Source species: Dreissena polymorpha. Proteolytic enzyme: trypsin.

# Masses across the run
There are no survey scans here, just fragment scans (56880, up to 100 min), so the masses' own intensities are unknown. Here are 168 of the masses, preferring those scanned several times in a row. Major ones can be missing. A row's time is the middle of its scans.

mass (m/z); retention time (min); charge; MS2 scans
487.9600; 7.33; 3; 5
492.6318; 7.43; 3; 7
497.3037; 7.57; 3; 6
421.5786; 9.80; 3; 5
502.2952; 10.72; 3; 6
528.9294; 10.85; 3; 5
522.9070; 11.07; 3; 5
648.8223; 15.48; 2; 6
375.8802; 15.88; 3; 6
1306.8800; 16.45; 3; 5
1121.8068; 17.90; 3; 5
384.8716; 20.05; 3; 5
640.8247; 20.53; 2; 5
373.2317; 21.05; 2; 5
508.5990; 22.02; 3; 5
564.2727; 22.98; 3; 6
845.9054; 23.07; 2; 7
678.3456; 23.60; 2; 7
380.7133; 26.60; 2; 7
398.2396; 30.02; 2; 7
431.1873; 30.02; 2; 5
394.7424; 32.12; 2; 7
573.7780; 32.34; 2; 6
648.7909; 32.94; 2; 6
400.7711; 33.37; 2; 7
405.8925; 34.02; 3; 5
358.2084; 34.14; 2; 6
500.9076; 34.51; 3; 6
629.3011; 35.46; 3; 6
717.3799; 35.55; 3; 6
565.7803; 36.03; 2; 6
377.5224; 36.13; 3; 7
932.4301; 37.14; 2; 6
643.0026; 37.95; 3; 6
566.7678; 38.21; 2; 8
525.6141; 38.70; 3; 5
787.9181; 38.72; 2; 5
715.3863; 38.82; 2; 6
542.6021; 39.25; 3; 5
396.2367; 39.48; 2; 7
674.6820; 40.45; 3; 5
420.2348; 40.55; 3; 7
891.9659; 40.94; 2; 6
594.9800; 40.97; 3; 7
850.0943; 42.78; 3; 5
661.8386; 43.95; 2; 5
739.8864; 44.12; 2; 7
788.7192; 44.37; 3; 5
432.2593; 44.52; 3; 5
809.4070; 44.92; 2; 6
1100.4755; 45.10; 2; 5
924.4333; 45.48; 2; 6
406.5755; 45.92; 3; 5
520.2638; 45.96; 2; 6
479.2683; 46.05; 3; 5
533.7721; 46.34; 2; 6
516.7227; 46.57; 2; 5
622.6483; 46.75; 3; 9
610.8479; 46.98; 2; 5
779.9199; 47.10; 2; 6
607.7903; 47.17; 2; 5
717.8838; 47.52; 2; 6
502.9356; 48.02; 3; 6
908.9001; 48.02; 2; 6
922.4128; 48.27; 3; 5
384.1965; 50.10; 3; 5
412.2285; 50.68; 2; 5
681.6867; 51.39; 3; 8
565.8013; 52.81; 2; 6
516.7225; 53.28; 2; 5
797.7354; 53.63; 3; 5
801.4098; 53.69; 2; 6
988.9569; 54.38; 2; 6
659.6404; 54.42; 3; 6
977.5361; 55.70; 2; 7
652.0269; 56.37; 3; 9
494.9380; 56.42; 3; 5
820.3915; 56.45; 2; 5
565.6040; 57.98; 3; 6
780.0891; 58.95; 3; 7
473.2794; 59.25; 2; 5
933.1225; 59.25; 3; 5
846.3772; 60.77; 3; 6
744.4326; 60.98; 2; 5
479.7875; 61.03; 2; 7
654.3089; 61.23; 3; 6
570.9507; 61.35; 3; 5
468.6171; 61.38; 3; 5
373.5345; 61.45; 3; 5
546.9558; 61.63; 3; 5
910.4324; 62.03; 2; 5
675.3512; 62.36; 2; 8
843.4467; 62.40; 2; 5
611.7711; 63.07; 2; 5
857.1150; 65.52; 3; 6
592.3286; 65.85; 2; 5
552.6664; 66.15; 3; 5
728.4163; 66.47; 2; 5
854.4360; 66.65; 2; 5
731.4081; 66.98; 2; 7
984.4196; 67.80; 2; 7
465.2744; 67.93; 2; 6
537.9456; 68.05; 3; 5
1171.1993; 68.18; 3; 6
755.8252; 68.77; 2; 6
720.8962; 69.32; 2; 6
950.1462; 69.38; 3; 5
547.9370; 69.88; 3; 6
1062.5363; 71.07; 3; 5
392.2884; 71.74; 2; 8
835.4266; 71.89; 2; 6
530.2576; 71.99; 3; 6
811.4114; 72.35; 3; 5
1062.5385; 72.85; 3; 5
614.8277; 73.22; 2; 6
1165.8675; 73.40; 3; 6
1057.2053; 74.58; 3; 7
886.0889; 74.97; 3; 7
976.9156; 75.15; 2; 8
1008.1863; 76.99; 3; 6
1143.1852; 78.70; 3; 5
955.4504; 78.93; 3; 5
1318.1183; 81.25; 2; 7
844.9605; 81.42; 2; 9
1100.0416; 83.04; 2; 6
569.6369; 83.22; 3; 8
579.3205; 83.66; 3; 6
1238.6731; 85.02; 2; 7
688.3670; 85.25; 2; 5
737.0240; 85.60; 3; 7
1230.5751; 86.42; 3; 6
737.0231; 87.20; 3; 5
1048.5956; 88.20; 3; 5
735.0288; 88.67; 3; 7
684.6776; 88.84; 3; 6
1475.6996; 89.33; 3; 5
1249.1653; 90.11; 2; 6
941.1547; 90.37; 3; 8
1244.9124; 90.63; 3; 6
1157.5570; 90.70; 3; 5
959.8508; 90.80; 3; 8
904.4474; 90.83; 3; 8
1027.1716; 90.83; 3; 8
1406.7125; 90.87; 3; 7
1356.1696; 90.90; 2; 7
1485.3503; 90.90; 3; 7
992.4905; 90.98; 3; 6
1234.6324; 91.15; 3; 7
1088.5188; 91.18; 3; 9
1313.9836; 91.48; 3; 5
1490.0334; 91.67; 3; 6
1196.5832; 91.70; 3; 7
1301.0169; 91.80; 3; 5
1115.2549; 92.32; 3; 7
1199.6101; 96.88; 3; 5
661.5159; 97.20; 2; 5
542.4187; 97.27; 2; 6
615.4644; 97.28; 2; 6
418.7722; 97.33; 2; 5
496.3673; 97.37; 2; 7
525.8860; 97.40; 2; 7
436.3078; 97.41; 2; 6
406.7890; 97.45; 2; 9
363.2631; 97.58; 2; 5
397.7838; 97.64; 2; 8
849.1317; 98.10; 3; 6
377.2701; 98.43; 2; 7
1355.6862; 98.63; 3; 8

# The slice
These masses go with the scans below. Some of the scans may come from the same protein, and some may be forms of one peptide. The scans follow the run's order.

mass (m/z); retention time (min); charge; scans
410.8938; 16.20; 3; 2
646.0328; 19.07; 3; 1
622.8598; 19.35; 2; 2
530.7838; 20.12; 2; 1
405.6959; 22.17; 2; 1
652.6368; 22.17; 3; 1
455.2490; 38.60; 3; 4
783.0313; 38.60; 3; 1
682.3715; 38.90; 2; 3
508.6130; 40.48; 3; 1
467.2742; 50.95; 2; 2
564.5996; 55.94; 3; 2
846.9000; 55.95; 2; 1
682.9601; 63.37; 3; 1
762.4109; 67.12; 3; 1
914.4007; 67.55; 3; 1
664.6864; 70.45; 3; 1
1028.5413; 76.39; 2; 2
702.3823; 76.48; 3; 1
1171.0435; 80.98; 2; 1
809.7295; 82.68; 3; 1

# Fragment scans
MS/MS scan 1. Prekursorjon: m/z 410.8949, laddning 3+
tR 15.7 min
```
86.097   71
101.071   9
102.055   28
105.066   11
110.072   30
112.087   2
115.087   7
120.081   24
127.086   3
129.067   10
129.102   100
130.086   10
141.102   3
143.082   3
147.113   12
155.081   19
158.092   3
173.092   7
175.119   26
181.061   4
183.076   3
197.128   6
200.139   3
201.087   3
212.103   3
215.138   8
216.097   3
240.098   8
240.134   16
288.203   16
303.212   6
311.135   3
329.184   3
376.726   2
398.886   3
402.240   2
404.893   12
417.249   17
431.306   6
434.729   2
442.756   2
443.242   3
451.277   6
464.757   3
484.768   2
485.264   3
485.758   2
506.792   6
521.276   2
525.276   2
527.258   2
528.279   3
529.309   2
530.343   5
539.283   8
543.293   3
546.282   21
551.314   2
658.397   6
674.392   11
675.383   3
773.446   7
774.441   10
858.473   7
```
What it could be: {"EAEKVKEELR": 0.99}
Source protein: V-type proton ATPase subunit D (DPMN_094785, A0A9D4L813)
Fragment ions: {"Imm-L/I": 86.10, "a1": 102.06, "y1": 175.12, "y4": 546.28, "y3": 417.25, "y2": 288.20, "precursor-H2O³⁺": 404.89, "y5": 674.39, "b5-H2O": 539.28, "y6": 773.45, "a2": 173.09, "y8-H2O²⁺": 506.79, "y7²⁺": 451.28, "y1-NH3": 158.09, "b2": 201.09, "b2-H2O": 183.08, "y5-NH3²⁺": 329.18, "y4-H2O": 528.28, "Imm-R-NH3": 112.09, "y9²⁺": 551.31, "y7-NH3²⁺": 442.76}

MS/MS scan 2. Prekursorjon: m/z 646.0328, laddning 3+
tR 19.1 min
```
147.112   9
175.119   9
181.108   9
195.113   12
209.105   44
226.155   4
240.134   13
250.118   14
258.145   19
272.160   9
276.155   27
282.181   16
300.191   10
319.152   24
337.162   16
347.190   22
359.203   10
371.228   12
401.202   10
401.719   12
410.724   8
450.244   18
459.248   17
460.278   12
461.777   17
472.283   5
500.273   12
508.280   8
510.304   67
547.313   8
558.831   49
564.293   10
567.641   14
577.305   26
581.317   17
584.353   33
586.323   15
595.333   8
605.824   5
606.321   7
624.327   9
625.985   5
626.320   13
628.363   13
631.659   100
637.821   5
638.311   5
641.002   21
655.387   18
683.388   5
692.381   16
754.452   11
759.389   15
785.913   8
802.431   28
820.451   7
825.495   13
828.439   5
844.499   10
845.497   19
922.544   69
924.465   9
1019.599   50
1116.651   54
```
What it could be: {"HAQIGGKQPPPAVAPKPSR": 0.99}
Source protein: LIM zinc-binding domain-containing protein (DPMN_008445, A0A9D4MW54)
Fragment ions: {"y9": 922.54, "y10²⁺": 510.30, "y11": 1116.65, "y10": 1019.60, "y11²⁺": 558.83, "b2": 209.11, "y5": 584.35, "b8-H2O": 802.43, "b3-H2O": 319.15, "b4": 450.24, "y6": 655.39, "y9²⁺": 461.78, "b9²⁺": 459.25, "b3": 337.16, "b7": 692.38, "y8": 825.50, "b8-H2O²⁺": 401.72, "internal PP": 195.11, "y7": 754.45, "y3": 359.20, "b6": 564.29, "a2": 181.11, "y1": 175.12, "b8²⁺": 410.72, "b8": 820.45, "internal PK": 226.16}

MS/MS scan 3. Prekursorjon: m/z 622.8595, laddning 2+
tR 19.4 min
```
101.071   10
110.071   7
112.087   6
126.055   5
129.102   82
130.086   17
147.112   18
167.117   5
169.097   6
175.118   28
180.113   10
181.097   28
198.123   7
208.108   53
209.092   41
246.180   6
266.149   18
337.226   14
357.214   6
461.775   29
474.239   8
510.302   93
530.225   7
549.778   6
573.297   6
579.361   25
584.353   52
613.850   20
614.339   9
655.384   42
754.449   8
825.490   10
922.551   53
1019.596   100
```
Compared with scan 2, this peptide measures about 691.37 Da lighter. The peaks in common include scan 2's y5, y6, y7, y8, y9, y9²⁺, y10 and y10²⁺.
What it could be: {"QPPPAVAPKPSR": 0.99}
Source protein: LIM zinc-binding domain-containing protein (DPMN_008445, A0A9D4MW54)
Fragment ions: {"y10": 1019.60, "y10²⁺": 510.30, "y9": 922.55, "b2-H2O": 208.11, "y5": 584.35, "y6": 655.38, "b2-NH3": 209.09, "y9²⁺": 461.78, "y1": 175.12, "precursor-H2O²⁺": 613.85, "internal PPA": 266.15, "y8": 825.49, "a1": 101.07, "precursor-NH3²⁺": 614.34, "y7": 754.45, "b5-NH3": 474.24, "a2": 198.12, "internal PA": 169.10, "Imm-R-NH3": 112.09, "b6-NH3": 573.30}

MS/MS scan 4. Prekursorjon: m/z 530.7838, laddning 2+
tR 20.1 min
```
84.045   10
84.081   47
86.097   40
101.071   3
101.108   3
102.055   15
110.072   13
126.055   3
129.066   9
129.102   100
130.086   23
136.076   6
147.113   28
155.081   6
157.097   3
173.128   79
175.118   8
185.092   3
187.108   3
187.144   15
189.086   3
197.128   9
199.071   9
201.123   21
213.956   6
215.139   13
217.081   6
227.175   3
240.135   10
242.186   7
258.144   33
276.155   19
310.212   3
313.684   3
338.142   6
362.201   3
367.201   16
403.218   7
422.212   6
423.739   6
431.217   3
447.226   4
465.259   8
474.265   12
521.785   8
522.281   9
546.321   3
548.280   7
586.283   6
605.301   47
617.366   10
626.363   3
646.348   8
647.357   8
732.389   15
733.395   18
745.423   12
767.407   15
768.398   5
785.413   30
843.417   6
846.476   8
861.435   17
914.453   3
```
What it could be: unidentified

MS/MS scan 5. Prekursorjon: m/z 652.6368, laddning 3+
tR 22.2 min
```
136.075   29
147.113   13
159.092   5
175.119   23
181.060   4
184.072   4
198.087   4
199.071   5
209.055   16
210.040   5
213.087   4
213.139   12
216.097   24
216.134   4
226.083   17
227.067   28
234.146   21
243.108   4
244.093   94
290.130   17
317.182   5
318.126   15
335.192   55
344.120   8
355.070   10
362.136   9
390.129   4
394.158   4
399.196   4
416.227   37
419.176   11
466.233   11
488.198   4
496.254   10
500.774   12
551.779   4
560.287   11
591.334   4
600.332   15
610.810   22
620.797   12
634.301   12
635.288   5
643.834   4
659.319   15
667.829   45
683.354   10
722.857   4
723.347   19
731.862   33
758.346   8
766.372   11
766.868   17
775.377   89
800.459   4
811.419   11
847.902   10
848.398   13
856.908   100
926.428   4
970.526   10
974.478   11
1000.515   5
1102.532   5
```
What it could be: {"DQYSQNTQYQQRPGSR": 0.99}
Source protein: LIM zinc-binding domain-containing protein (DPMN_008445, A0A9D4MW54)
Fragment ions: {"y14²⁺": 856.91, "b2": 244.09, "y13²⁺": 775.38, "y11²⁺": 667.83, "y4": 416.23, "y12²⁺": 731.86, "Imm-Y": 136.08, "b2-NH3": 227.07, "a2": 216.10, "y1": 175.12, "y10²⁺": 610.81, "y12-NH3²⁺": 723.35, "y13-NH3²⁺": 766.87, "b2-H2O": 226.08, "y11-NH3²⁺": 659.32, "y14-NH3²⁺": 848.40, "y7-NH3": 811.42, "y13-H2O²⁺": 766.37, "y9²⁺": 560.29, "y8-NH3": 974.48, "y8²⁺": 496.25, "y6-NH3": 683.35, "y14-H2O²⁺": 847.90, "y9-NH3": 1102.53, "b3-NH3": 390.13, "y4-NH3": 399.20, "y12-H2O²⁺": 722.86, "internal QN": 243.11}

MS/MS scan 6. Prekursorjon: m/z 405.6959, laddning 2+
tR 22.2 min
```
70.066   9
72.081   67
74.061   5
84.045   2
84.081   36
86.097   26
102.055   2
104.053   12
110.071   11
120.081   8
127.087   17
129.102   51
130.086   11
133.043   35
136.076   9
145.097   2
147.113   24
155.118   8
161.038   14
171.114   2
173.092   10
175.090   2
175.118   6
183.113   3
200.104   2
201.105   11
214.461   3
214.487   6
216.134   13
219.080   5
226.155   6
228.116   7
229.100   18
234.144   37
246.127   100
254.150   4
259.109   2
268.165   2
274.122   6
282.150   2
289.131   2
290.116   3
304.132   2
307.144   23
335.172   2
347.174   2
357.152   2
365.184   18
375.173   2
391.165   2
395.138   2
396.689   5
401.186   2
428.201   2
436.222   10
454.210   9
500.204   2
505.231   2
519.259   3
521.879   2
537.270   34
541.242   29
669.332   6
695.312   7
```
What it could be: {"C(+57.02)ITAMSK": 0.99}
Source protein: LIM zinc-binding domain-containing protein (DPMN_008445, A0A9D4MW54)
Fragment ions: {"a2": 246.13, "y1-H2O": 129.10, "y2": 234.14, "Imm-K-NH3": 84.08, "a1": 133.04, "y5": 537.27, "Imm-L/I": 86.10, "y1": 147.11, "y3": 365.18, "y2-H2O": 216.13, "Imm-M": 104.05, "y1-NH3": 130.09, "y4": 436.22, "internal TA": 173.09, "b2": 274.12, "Imm-T": 74.06, "internal MS": 219.08, "precursor-H2O²⁺": 396.69, "internal AMS": 290.12, "y5-H2O": 519.26, "internal TAM": 304.13, "a3": 347.17, "internal TAMS": 391.17, "internal TA-CO": 145.10, "b3": 375.17}

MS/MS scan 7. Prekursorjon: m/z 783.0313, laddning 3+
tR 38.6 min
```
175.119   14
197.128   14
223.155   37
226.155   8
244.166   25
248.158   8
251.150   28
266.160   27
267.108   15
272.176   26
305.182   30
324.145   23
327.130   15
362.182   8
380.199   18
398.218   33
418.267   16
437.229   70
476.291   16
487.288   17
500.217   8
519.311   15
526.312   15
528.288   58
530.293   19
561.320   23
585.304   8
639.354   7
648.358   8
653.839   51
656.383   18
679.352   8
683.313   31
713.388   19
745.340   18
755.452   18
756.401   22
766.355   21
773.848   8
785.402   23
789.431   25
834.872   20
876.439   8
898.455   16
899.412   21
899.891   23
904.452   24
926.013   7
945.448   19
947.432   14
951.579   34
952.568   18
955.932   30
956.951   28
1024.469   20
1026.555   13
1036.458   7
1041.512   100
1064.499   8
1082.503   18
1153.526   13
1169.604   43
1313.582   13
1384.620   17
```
What it could be: {"IWHIEHFAC(+57.02)AHC(+57.02)HETLGTK": 0.99}
Source protein: LIM zinc-binding domain-containing protein (DPMN_008445, A0A9D4MW54)
Fragment ions: {"b3": 437.23, "y17³⁺": 683.31, "y3": 305.18, "y16²⁺": 955.93, "a2": 272.18, "y7": 785.40, "y13²⁺": 766.36, "y17²⁺": 1024.47, "y14²⁺": 834.87, "y8": 945.45, "y18³⁺": 745.34, "y9": 1082.50, "y12": 1384.62, "y4": 418.27, "y5": 519.31, "y16-NH3²⁺": 947.43, "y11": 1313.58, "y10": 1153.53, "y2": 248.16, "y6": 648.36, "b5": 679.35, "y9-H2O": 1064.50}

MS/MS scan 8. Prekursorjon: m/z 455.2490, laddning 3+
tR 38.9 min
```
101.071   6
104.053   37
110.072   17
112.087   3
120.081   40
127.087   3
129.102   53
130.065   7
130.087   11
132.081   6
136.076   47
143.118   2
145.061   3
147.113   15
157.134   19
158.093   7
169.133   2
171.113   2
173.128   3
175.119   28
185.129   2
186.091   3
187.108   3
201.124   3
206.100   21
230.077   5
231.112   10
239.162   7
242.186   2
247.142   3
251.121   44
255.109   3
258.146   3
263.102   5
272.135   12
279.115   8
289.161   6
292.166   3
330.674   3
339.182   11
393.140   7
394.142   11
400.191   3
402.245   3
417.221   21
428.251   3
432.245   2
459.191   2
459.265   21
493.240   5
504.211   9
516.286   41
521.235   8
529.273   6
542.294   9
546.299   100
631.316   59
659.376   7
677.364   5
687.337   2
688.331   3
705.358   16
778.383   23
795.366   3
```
What it could be: {"AIKDNYISGLNR": 0.99}
Source protein: LIM zinc-binding domain-containing protein (DPMN_008445, A0A9D4MW54)
Fragment ions: {"y5": 546.30, "Imm-Y": 136.08, "y1": 175.12, "y4": 459.27, "a2": 157.13, "b6": 705.36, "y2-NH3": 272.14, "b5": 542.29, "internal KDNY": 521.24, "internal DNY": 393.14, "y1-NH3": 158.09, "y6": 659.38, "y2": 289.16, "y5-NH3": 529.27, "a6": 677.36, "Imm-R-NH3": 112.09, "y3": 402.25, "internal ISG": 258.15, "b6-NH3": 688.33, "b4": 428.25, "b6-H2O": 687.34, "b2": 185.13}

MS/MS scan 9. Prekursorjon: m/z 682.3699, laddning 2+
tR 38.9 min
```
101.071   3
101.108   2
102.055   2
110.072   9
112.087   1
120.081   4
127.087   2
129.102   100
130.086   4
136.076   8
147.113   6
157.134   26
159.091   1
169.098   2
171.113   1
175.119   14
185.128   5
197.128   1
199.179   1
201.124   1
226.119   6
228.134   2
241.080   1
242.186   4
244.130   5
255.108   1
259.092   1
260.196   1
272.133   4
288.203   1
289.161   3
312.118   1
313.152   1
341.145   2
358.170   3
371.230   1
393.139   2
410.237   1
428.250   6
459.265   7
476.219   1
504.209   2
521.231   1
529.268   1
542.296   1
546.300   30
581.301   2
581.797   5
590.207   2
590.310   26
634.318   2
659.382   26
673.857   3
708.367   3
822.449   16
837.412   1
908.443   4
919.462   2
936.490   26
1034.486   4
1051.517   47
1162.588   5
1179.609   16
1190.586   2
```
Same neutral mass as scan 8, at another charge and at about the same time. Shared peaks include scan 8's b2, b4, b5, y1, y2, y4, y5 and y6.
What it could be: {"AIKDNYISGLNR": 0.99}
Source protein: LIM zinc-binding domain-containing protein (DPMN_008445, A0A9D4MW54)
Fragment ions: {"y9": 1051.52, "y5": 546.30, "y6": 659.38, "y8": 936.49, "a2": 157.13, "y10²⁺": 590.31, "y10": 1179.61, "y7": 822.45, "y1": 175.12, "Imm-Y": 136.08, "y4": 459.27, "b4": 428.25, "internal KD": 244.13, "y10-NH3": 1162.59, "y10-NH3²⁺": 581.80, "b2": 185.13, "y2-NH3": 272.13, "y9-NH3": 1034.49, "internal IK": 242.19, "internal KDN": 358.17, "precursor-NH3²⁺": 673.86, "y2": 289.16, "internal DNY": 393.14, "y8-NH3": 919.46, "internal LN": 228.13, "Imm-K": 101.11, "y10-H2O²⁺": 581.30, "y5-NH3": 529.27, "internal GL": 171.11, "b4-H2O": 410.24, "internal ISGL": 371.23, "Imm-R-NH3": 112.09, "b5": 542.30, "internal IS": 201.12}

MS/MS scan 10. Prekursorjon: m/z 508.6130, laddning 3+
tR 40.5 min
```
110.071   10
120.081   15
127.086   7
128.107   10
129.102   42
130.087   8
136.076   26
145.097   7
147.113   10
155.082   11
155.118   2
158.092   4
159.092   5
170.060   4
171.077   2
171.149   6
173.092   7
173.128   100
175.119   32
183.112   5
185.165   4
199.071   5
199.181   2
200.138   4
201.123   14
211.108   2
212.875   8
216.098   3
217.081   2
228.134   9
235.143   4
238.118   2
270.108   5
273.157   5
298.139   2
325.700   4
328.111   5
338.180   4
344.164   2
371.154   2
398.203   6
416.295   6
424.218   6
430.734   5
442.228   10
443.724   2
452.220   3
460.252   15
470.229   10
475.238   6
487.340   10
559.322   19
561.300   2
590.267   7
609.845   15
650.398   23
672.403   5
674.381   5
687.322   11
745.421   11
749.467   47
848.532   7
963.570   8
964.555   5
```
What it could be: not identified

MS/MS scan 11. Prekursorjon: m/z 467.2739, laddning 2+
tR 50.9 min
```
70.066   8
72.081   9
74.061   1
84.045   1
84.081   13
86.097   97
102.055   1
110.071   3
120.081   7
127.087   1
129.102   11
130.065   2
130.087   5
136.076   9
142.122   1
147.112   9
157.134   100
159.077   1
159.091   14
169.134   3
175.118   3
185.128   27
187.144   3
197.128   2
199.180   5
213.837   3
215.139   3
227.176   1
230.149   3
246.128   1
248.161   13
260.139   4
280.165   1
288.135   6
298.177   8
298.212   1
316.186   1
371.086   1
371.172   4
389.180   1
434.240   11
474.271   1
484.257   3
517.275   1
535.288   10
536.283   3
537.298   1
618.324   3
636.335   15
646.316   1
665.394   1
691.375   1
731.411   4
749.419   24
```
What it could be: {"AILTTWTK": 0.99}
Source protein: Phosphotransferase (DPMN_066707, A0A9D3YXX0)
Fragment ions: {"a2": 157.13, "Imm-L/I": 86.10, "b2": 185.13, "y6": 749.42, "y5": 636.34, "Imm-W": 159.09, "y2": 248.16, "Imm-K-NH3": 84.08, "y1-H2O": 129.10, "y3": 434.24, "y4": 535.29, "y1": 147.11, "internal LTT-H2O": 298.18, "internal TW": 288.14, "internal IL-CO": 199.18, "y1-NH3": 130.09, "y6-H2O": 731.41, "internal TW-CO": 260.14, "internal TTW-H2O": 371.17, "internal LT-CO": 187.14, "internal LT": 215.14, "y5-H2O": 618.32, "y2-H2O": 230.15, "internal LT-H2O": 197.13, "Imm-T": 74.06, "internal TTW": 389.18, "y4-H2O": 517.28, "internal IL": 227.18, "internal LTT": 316.19, "b3": 298.21}

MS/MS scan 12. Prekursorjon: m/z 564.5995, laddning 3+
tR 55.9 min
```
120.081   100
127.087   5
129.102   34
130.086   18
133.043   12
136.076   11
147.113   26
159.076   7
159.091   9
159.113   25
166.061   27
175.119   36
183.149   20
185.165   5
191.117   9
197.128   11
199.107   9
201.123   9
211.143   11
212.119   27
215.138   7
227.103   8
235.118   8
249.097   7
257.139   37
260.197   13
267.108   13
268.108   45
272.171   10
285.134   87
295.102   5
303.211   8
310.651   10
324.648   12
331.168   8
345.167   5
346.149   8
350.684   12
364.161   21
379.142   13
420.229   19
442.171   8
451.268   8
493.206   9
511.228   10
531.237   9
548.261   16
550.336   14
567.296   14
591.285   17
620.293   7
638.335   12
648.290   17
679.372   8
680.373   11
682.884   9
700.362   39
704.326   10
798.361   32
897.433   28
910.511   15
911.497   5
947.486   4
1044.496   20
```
What it could be: {"FHPEHFVC(+57.02)AFC(+57.02)LK": 0.99}
Source protein: LIM zinc-binding domain-containing protein (DPMN_008445, A0A9D4MW54)
Fragment ions: {"Imm-F": 120.08, "b2": 285.13, "a2": 257.14, "y1-H2O": 129.10, "y6": 798.36, "y7": 897.43, "y1": 147.11, "internal HPE": 364.16, "y8": 1044.50, "y3": 420.23, "y1-NH3": 130.09, "b5": 648.29, "y9²⁺": 591.29, "y4": 567.30, "internal C(+57.02)AF": 379.14, "y2": 260.20, "internal EH": 267.11, "y5": 638.34, "b5²⁺": 324.65, "Imm-C(cam)": 133.04, "b4": 511.23, "y11²⁺": 704.33, "internal PE-CO": 199.11, "internal HP": 235.12, "internal HPE-H2O": 346.15, "internal PE": 227.10, "internal EH-H2O": 249.10, "a5": 620.29}

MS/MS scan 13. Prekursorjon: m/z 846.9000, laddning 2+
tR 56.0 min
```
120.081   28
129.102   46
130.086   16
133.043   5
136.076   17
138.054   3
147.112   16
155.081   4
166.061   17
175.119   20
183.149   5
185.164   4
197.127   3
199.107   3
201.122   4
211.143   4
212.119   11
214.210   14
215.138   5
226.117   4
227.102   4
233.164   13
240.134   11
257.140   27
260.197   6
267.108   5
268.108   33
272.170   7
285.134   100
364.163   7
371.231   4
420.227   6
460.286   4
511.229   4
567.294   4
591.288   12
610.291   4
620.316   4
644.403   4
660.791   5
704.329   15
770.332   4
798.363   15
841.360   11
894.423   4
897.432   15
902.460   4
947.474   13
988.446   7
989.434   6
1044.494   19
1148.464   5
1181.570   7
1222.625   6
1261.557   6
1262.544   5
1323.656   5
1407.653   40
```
What it could be: {"FHPEHFVC(+57.02)AFC(+57.02)LK with an M+1 precursor": 0.99}
Source protein: LIM zinc-binding domain-containing protein (DPMN_008445, A0A9D4MW54)
Fragment ions: {"b2": 285.13, "y1-H2O": 129.10, "y11": 1407.65, "Imm-F": 120.08, "a2": 257.14, "y8": 1044.49, "y1": 147.11, "y1-NH3": 130.09, "y6": 798.36, "y11²⁺": 704.33, "y7": 897.43, "y9²⁺": 591.29, "y9": 1181.57, "internal HPE": 364.16, "y3": 420.23, "y2": 260.20, "internal EH": 267.11, "Imm-C(cam)": 133.04, "b4": 511.23, "internal PEHFVC(+57.02)": 770.33, "b7": 894.42, "y4": 567.29, "internal PE": 227.10, "internal PE-CO": 199.11}

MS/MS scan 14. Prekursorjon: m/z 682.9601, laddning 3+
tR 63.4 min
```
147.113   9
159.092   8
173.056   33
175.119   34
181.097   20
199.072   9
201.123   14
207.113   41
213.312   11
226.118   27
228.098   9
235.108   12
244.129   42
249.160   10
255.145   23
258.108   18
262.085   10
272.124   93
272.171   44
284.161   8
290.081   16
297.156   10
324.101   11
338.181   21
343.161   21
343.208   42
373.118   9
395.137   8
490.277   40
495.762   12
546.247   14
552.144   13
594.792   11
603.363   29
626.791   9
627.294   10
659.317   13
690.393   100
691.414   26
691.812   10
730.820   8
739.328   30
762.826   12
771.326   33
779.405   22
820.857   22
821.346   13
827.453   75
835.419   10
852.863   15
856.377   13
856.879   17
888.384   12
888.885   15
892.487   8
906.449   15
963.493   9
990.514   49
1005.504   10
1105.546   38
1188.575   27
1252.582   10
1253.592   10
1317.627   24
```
What it could be: {"DGVAYC(+57.02)EM(+15.99)DYHSLFAPR": 0.99}
Source protein: LIM zinc-binding domain-containing protein (DPMN_008445, A0A9D4MW54)
Fragment ions: {"y6": 690.39, "b3": 272.12, "y7": 827.45, "y8": 990.51, "y2": 272.17, "y3": 343.21, "a3": 244.13, "internal AY-CO": 207.11, "y4": 490.28, "y9": 1105.55, "y1": 175.12, "b2": 173.06, "y12²⁺": 771.33, "y12-CH4SO²⁺": 739.33, "y5": 603.36, "y10-CH4SO": 1188.58, "y11-CH4SO": 1317.63, "y2-NH3": 255.15, "y13-CH4SO²⁺": 820.86, "internal HSL": 338.18, "b4": 343.16, "y14-CH4SO²⁺ 13C": 856.88, "internal C(+57.02)E": 290.08, "y14²⁺ 13C": 888.89, "y13²⁺": 852.86, "internal SL": 201.12, "internal C(+57.02)EM(+15.99)D": 552.14, "y14-CH4SO²⁺": 856.38, "y14²⁺": 888.38, "internal AY": 235.11, "y8²⁺": 495.76, "internal YC(+57.02)": 324.10, "y10-CH4SO²⁺": 594.79, "y10 13C": 1253.59, "y10²⁺ 13C": 627.29, "internal C(+57.02)E-CO": 262.09, "y10": 1252.58, "y10²⁺": 626.79, "internal AYC(+57.02)": 395.14}

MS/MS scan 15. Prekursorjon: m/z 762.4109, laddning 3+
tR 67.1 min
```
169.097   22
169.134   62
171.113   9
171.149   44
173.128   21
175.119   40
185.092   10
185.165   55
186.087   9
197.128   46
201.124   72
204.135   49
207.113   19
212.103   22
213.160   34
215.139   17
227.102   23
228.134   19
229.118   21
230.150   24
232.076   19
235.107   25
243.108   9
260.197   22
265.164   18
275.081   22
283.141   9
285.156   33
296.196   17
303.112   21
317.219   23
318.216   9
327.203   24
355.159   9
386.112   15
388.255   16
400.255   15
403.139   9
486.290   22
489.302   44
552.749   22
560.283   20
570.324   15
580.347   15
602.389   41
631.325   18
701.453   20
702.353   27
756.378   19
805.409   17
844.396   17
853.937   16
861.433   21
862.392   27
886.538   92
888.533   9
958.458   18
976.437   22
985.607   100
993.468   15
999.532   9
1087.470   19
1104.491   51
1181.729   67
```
What it could be: {"TKGLC(+57.02)AAC(+57.02)NQPVVGQVITALGK": 0.99}
Source protein: LIM zinc-binding domain-containing protein (DPMN_008445, A0A9D4MW54)
Fragment ions: {"y10": 985.61, "y9": 886.54, "y12": 1181.73, "internal PV-CO": 169.13, "internal VI-CO": 185.17, "b10": 1104.49, "y2": 204.14, "internal PV": 197.13, "y5": 489.30, "y6": 602.39, "internal VI": 213.16, "internal VGQ": 285.16, "b8": 862.39, "b7": 702.35, "b2": 230.15, "y3": 317.22, "internal C(+57.02)N": 275.08, "b9": 976.44, "b10²⁺": 552.75, "internal C(+57.02)AA": 303.11, "y7": 701.45, "b5": 560.28, "internal QV": 228.13, "b10-NH3": 1087.47, "internal C(+57.02)A": 232.08, "b6": 631.33, "internal IT": 215.14, "internal PVV": 296.20, "y4": 388.26, "internal PVVGQV": 580.35, "b4": 400.26, "internal GQ": 186.09, "internal C(+57.02)NQ": 403.14, "internal NQ": 243.11, "internal GL": 171.11}

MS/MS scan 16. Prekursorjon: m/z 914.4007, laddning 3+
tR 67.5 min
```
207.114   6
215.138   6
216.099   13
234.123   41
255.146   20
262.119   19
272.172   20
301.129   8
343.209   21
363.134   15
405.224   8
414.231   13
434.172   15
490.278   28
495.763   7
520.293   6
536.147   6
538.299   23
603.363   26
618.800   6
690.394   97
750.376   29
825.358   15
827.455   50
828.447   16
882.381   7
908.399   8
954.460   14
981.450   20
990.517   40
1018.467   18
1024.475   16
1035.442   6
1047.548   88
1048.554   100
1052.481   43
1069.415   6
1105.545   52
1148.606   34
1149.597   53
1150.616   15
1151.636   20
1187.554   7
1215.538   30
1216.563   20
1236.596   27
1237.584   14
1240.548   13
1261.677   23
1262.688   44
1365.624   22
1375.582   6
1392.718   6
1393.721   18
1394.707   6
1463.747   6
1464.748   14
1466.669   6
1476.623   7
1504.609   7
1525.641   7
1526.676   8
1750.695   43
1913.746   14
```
What it could be: {"NFYERDGVAYC(+57.02)EMDYHSLFAPR with an M+1 precursor": 0.99}
Source protein: LIM zinc-binding domain-containing protein (DPMN_008445, A0A9D4MW54)
Fragment ions: {"y6": 690.39, "y9": 1105.55, "y7": 827.46, "b9": 1052.48, "b14": 1750.70, "a2": 234.12, "y8": 990.52, "b10": 1215.54, "y4": 490.28, "y10": 1236.60, "y5": 603.36, "y11": 1365.62, "y3": 343.21, "y2": 272.17, "y2-NH3": 255.15, "b8": 981.45, "b2": 262.12, "b6": 825.36, "b15": 1913.75, "y7²⁺": 414.23, "precursor-NH3³⁺": 908.40, "internal YH": 301.13, "y7-H2O²⁺": 405.22, "b7": 882.38, "a12": 1476.62, "y8²⁺": 495.76, "a10": 1187.55, "b12": 1504.61, "y12": 1525.64, "b11": 1375.58, "b9-NH3": 1035.44, "y10²⁺": 618.80, "b17²⁺": 1069.42, "internal C(+57.02)EMD": 536.15}

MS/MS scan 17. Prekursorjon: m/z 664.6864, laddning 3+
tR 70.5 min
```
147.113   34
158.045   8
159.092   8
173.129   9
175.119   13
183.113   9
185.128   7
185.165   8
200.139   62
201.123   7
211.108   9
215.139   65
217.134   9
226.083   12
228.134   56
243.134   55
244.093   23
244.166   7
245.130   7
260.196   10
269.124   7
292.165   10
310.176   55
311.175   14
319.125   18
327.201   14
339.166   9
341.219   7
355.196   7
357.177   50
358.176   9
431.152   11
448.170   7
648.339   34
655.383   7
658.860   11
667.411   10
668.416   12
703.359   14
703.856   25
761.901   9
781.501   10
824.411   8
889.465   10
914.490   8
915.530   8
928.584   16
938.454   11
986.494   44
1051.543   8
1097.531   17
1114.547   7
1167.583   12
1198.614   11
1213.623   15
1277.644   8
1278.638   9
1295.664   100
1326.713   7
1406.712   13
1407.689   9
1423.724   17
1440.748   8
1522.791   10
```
What it could be: {"IENIVQPFILRDEDYK": 0.99}
Source protein: Phosphotransferase (DPMN_066707, A0A9D3YXX0)
Fragment ions: {"y10": 1295.66, "a2": 215.14, "internal NI-CO": 200.14, "internal NI": 228.13, "b2": 243.13, "y2": 310.18, "b3": 357.18, "y1": 147.11, "y10²⁺": 648.34, "y11-NH3²⁺": 703.86, "internal EN": 244.09, "y11": 1423.72, "internal NIV": 327.20, "y11-H2O²⁺": 703.36, "internal EN-H2O": 226.08, "y9": 1198.61, "y7": 938.45, "y2-H2O": 292.17, "y12": 1522.79, "y10-NH3": 1278.64, "y12²⁺": 761.90, "internal PF-CO": 217.13, "b3-H2O": 339.17, "y10-H2O": 1277.64, "y8": 1051.54, "internal PF": 245.13, "internal IVQ": 341.22}

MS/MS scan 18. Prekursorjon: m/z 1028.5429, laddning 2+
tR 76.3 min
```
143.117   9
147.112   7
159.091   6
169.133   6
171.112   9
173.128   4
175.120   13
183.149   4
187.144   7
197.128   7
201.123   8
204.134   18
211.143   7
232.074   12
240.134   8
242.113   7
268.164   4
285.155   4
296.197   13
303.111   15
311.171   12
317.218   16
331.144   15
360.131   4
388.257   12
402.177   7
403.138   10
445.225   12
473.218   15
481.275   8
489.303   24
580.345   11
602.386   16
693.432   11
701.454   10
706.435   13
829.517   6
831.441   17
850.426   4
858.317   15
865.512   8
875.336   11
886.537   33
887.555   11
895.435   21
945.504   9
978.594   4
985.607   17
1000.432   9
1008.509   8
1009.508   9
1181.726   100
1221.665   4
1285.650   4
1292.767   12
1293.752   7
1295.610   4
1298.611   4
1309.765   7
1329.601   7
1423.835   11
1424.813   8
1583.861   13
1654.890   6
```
Compared with scan 15, the neutral mass is about 229.14 Da lighter. Recurring here: that scan's y3, y4, y5, y6, y7, y9, y10 and y12. Moved by the same mass: scan 15's b4 to 171.11 (b2 here), b5 to 331.14 (b3 here), b6 to 402.18 (b4 here), b7 to 473.22 (b5 here), b10 to 875.34 (b8 here).
What it could be: {"GLC(+57.02)AAC(+57.02)NQPVVGQVITALGK": 0.99}
Source protein: LIM zinc-binding domain-containing protein (DPMN_008445, A0A9D4MW54)
Fragment ions: {"y12": 1181.73, "y9": 886.54, "y5": 489.30, "y2": 204.13, "y10": 985.61, "y6": 602.39, "y3": 317.22, "internal C(+57.02)AA": 303.11, "b3": 331.14, "b8-NH3": 858.32, "b5": 473.22, "internal PVV": 296.20, "y15": 1583.86, "y13-NH3": 1292.77, "internal C(+57.02)A": 232.07, "y4": 388.26, "a5": 445.23, "internal PVVGQV": 580.35, "b8": 875.34, "y14": 1423.84, "internal C(+57.02)NQ": 403.14, "y7": 701.45, "b2": 171.11, "a2": 143.12, "internal PVVGQ": 481.28, "b4": 402.18, "y1": 147.11, "internal PV": 197.13, "y13": 1309.77, "y16": 1654.89, "internal PV-CO": 169.13, "y8": 829.52, "internal VGQ": 285.16}

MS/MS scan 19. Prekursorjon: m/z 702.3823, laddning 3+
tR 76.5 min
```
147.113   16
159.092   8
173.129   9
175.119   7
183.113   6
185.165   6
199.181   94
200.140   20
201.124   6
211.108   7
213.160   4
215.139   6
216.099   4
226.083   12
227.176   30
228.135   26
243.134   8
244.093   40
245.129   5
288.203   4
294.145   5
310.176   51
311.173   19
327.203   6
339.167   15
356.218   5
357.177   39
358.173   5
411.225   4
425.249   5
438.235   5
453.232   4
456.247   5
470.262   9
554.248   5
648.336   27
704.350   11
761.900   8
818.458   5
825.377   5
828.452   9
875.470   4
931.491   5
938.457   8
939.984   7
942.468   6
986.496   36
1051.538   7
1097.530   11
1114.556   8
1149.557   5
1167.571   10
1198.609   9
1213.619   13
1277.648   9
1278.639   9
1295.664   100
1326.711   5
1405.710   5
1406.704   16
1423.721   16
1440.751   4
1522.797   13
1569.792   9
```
Relative to scan 17, this peptide measures about 113.09 Da heavier. Shared peaks include that scan's y7, y8, y9, y10, y10²⁺, y11, y12 and y12²⁺. Moved by the same mass: that scan's b2 to 356.22 (b3 here), b3 to 470.26 (b4 here).
What it could be: {"LIENIVQPFILRDEDYK": 0.99}
Source protein: Phosphotransferase (DPMN_066707, A0A9D3YXX0)
Fragment ions: {"y10": 1295.66, "a2": 199.18, "y2": 310.18, "internal EN": 244.09, "internal IEN": 357.18, "b2": 227.18, "y10²⁺": 648.34, "internal NI": 228.14, "internal NI-CO": 200.14, "y11": 1423.72, "y1": 147.11, "y11-NH3": 1406.70, "internal IEN-H2O": 339.17, "y12": 1522.80, "internal EN-H2O": 226.08, "y10-NH3": 1278.64, "y10-H2O": 1277.65, "y9": 1198.61, "b4": 470.26, "y7": 938.46, "internal IE": 243.13, "y12²⁺": 761.90, "y8": 1051.54, "y15²⁺": 939.98, "internal IV-CO": 185.17, "internal NIV": 327.20, "internal IE-CO": 215.14, "b3": 356.22, "y11-H2O": 1405.71, "y4": 554.25, "y6": 825.38, "internal ENIV": 456.25, "internal PF": 245.13, "b4-NH3": 453.23, "internal EN-CO": 216.10, "internal IV": 213.16, "y14²⁺": 875.47}

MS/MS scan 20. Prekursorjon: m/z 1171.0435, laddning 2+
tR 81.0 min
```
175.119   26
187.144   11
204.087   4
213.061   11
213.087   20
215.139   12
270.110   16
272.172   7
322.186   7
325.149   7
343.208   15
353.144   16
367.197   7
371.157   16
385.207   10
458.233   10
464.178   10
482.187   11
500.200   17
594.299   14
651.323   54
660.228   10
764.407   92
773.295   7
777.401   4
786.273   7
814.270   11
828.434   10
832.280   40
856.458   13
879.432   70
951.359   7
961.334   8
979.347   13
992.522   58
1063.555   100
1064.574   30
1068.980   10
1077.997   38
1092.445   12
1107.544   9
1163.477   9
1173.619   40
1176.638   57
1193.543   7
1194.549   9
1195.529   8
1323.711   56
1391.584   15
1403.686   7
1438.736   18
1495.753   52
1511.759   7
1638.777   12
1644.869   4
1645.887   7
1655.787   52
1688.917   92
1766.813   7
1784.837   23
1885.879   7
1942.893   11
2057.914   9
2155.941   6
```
What it could be: {"SVPDGTEC(+57.02)GDFLALDLGGTNFR": 0.99}
Source protein: Phosphotransferase (DPMN_066707, A0A9D3YXX0)
Fragment ions: {"y10": 1063.56, "y7": 764.41, "y8": 879.43, "y9": 992.52, "y11": 1176.64, "y12": 1323.71, "y6": 651.32, "y15": 1655.79, "y14": 1495.75, "y20²⁺": 1078.00, "y1": 175.12, "y16": 1784.84, "internal PD": 213.09, "y13": 1438.74, "internal PDGTE": 500.20, "internal PDGT": 371.16, "internal PDG": 270.11, "y5": 594.30, "y15-NH3": 1638.78, "y18": 1942.89, "y20-H2O²⁺": 1068.98, "internal PDGTEC(+57.02)": 660.23, "y19": 2057.91, "y2": 322.19, "y16-H2O": 1766.81, "y17": 1885.88}

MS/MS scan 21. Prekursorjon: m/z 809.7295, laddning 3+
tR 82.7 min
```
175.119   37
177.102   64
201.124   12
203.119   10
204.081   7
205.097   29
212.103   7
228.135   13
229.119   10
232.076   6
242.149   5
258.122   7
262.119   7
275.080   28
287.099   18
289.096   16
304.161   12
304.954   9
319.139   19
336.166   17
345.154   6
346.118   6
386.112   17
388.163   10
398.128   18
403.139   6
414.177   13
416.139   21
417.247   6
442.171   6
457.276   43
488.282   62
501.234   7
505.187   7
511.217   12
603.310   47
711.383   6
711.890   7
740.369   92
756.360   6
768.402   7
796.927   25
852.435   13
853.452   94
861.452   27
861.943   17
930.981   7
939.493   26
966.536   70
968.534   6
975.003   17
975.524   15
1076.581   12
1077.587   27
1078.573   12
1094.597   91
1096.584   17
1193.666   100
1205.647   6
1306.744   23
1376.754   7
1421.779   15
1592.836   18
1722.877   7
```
What it could be: {"GFNC(+57.02)AGVEGNDIVQLLHDAIER": 0.99}
Source protein: Phosphotransferase (DPMN_066707, A0A9D3YXX0)
Fragment ions: {"y10": 1193.67, "y7": 853.45, "y6": 740.37, "y9": 1094.60, "y8": 966.54, "a2": 177.10, "y4": 488.28, "y5": 603.31, "y1": 175.12, "b2": 205.10, "internal NC(+57.02)": 275.08, "y15²⁺": 861.45, "y17²⁺": 939.49, "y14²⁺": 796.93, "y11": 1306.74, "internal EGND": 416.14, "b3": 319.14, "y14": 1592.84, "internal GND": 287.10, "y18²⁺": 975.00, "internal C(+57.02)AG": 289.10, "y12": 1421.78, "internal VQ": 228.14, "y15-H2O²⁺": 852.44, "y9-H2O": 1076.58, "y2": 304.16, "internal VE-CO": 201.12, "internal C(+57.02)AGV": 388.16, "internal VE": 229.12, "internal FN": 262.12, "y17-NH3²⁺": 930.98, "internal C(+57.02)A-CO": 204.08, "y13²⁺": 768.40, "y12²⁺ 13C": 711.89, "internal NC(+57.02)AG": 403.14, "y12²⁺": 711.38, "y3": 417.25, "internal NC(+57.02)A": 346.12, "internal C(+57.02)A": 232.08, "internal QL": 242.15}

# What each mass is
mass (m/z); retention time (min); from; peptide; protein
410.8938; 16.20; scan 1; EAEKVKEELR; V-type proton ATPase subunit D (A0A9D4L813)
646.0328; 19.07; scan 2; HAQIGGKQPPPAVAPKPSR; LIM zinc-binding domain-containing protein (A0A9D4MW54)
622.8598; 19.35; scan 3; QPPPAVAPKPSR; LIM zinc-binding domain-containing protein (A0A9D4MW54)
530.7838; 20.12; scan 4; unassigned; -
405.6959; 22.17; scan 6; C(+57.02)ITAMSK; LIM zinc-binding domain-containing protein (A0A9D4MW54)
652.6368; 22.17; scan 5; DQYSQNTQYQQRPGSR; LIM zinc-binding domain-containing protein (A0A9D4MW54)
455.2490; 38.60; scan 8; AIKDNYISGLNR; LIM zinc-binding domain-containing protein (A0A9D4MW54)
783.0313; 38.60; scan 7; IWHIEHFAC(+57.02)AHC(+57.02)HETLGTK; LIM zinc-binding domain-containing protein (A0A9D4MW54)
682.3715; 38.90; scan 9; AIKDNYISGLNR; LIM zinc-binding domain-containing protein (A0A9D4MW54)
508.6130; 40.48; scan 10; unassigned; -
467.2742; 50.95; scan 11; AILTTWTK; Phosphotransferase (A0A9D3YXX0)
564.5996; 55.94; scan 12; FHPEHFVC(+57.02)AFC(+57.02)LK; LIM zinc-binding domain-containing protein (A0A9D4MW54)
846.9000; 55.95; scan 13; FHPEHFVC(+57.02)AFC(+57.02)LK with an M+1 precursor; LIM zinc-binding domain-containing protein (A0A9D4MW54)
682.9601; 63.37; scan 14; DGVAYC(+57.02)EM(+15.99)DYHSLFAPR; LIM zinc-binding domain-containing protein (A0A9D4MW54)
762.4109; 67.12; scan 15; TKGLC(+57.02)AAC(+57.02)NQPVVGQVITALGK; LIM zinc-binding domain-containing protein (A0A9D4MW54)
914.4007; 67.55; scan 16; NFYERDGVAYC(+57.02)EMDYHSLFAPR with an M+1 precursor; LIM zinc-binding domain-containing protein (A0A9D4MW54)
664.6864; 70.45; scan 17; IENIVQPFILRDEDYK; Phosphotransferase (A0A9D3YXX0)
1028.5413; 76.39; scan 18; GLC(+57.02)AAC(+57.02)NQPVVGQVITALGK; LIM zinc-binding domain-containing protein (A0A9D4MW54)
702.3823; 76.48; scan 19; LIENIVQPFILRDEDYK; Phosphotransferase (A0A9D3YXX0)
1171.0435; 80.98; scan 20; SVPDGTEC(+57.02)GDFLALDLGGTNFR; Phosphotransferase (A0A9D3YXX0)
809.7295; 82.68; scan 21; GFNC(+57.02)AGVEGNDIVQLLHDAIER; Phosphotransferase (A0A9D3YXX0)

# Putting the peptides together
- Scans 2, 3, 5, 6, 7, 8, 9, 12, 13, 14, 15, 16 and 18: 11 peptides of LIM zinc-binding domain-containing protein (DPMN_008445, A0A9D4MW54). These scans cover residues 138-153, 229-247, 406-468, 534-545, 598-604 and 606-618 of its 643 residues.
- Scans 11, 17, 19, 20 and 21: 5 peptides of Phosphotransferase (DPMN_066707, A0A9D3YXX0). These scans cover residues 55-71, 104-125 and 197-226 of its 378 residues.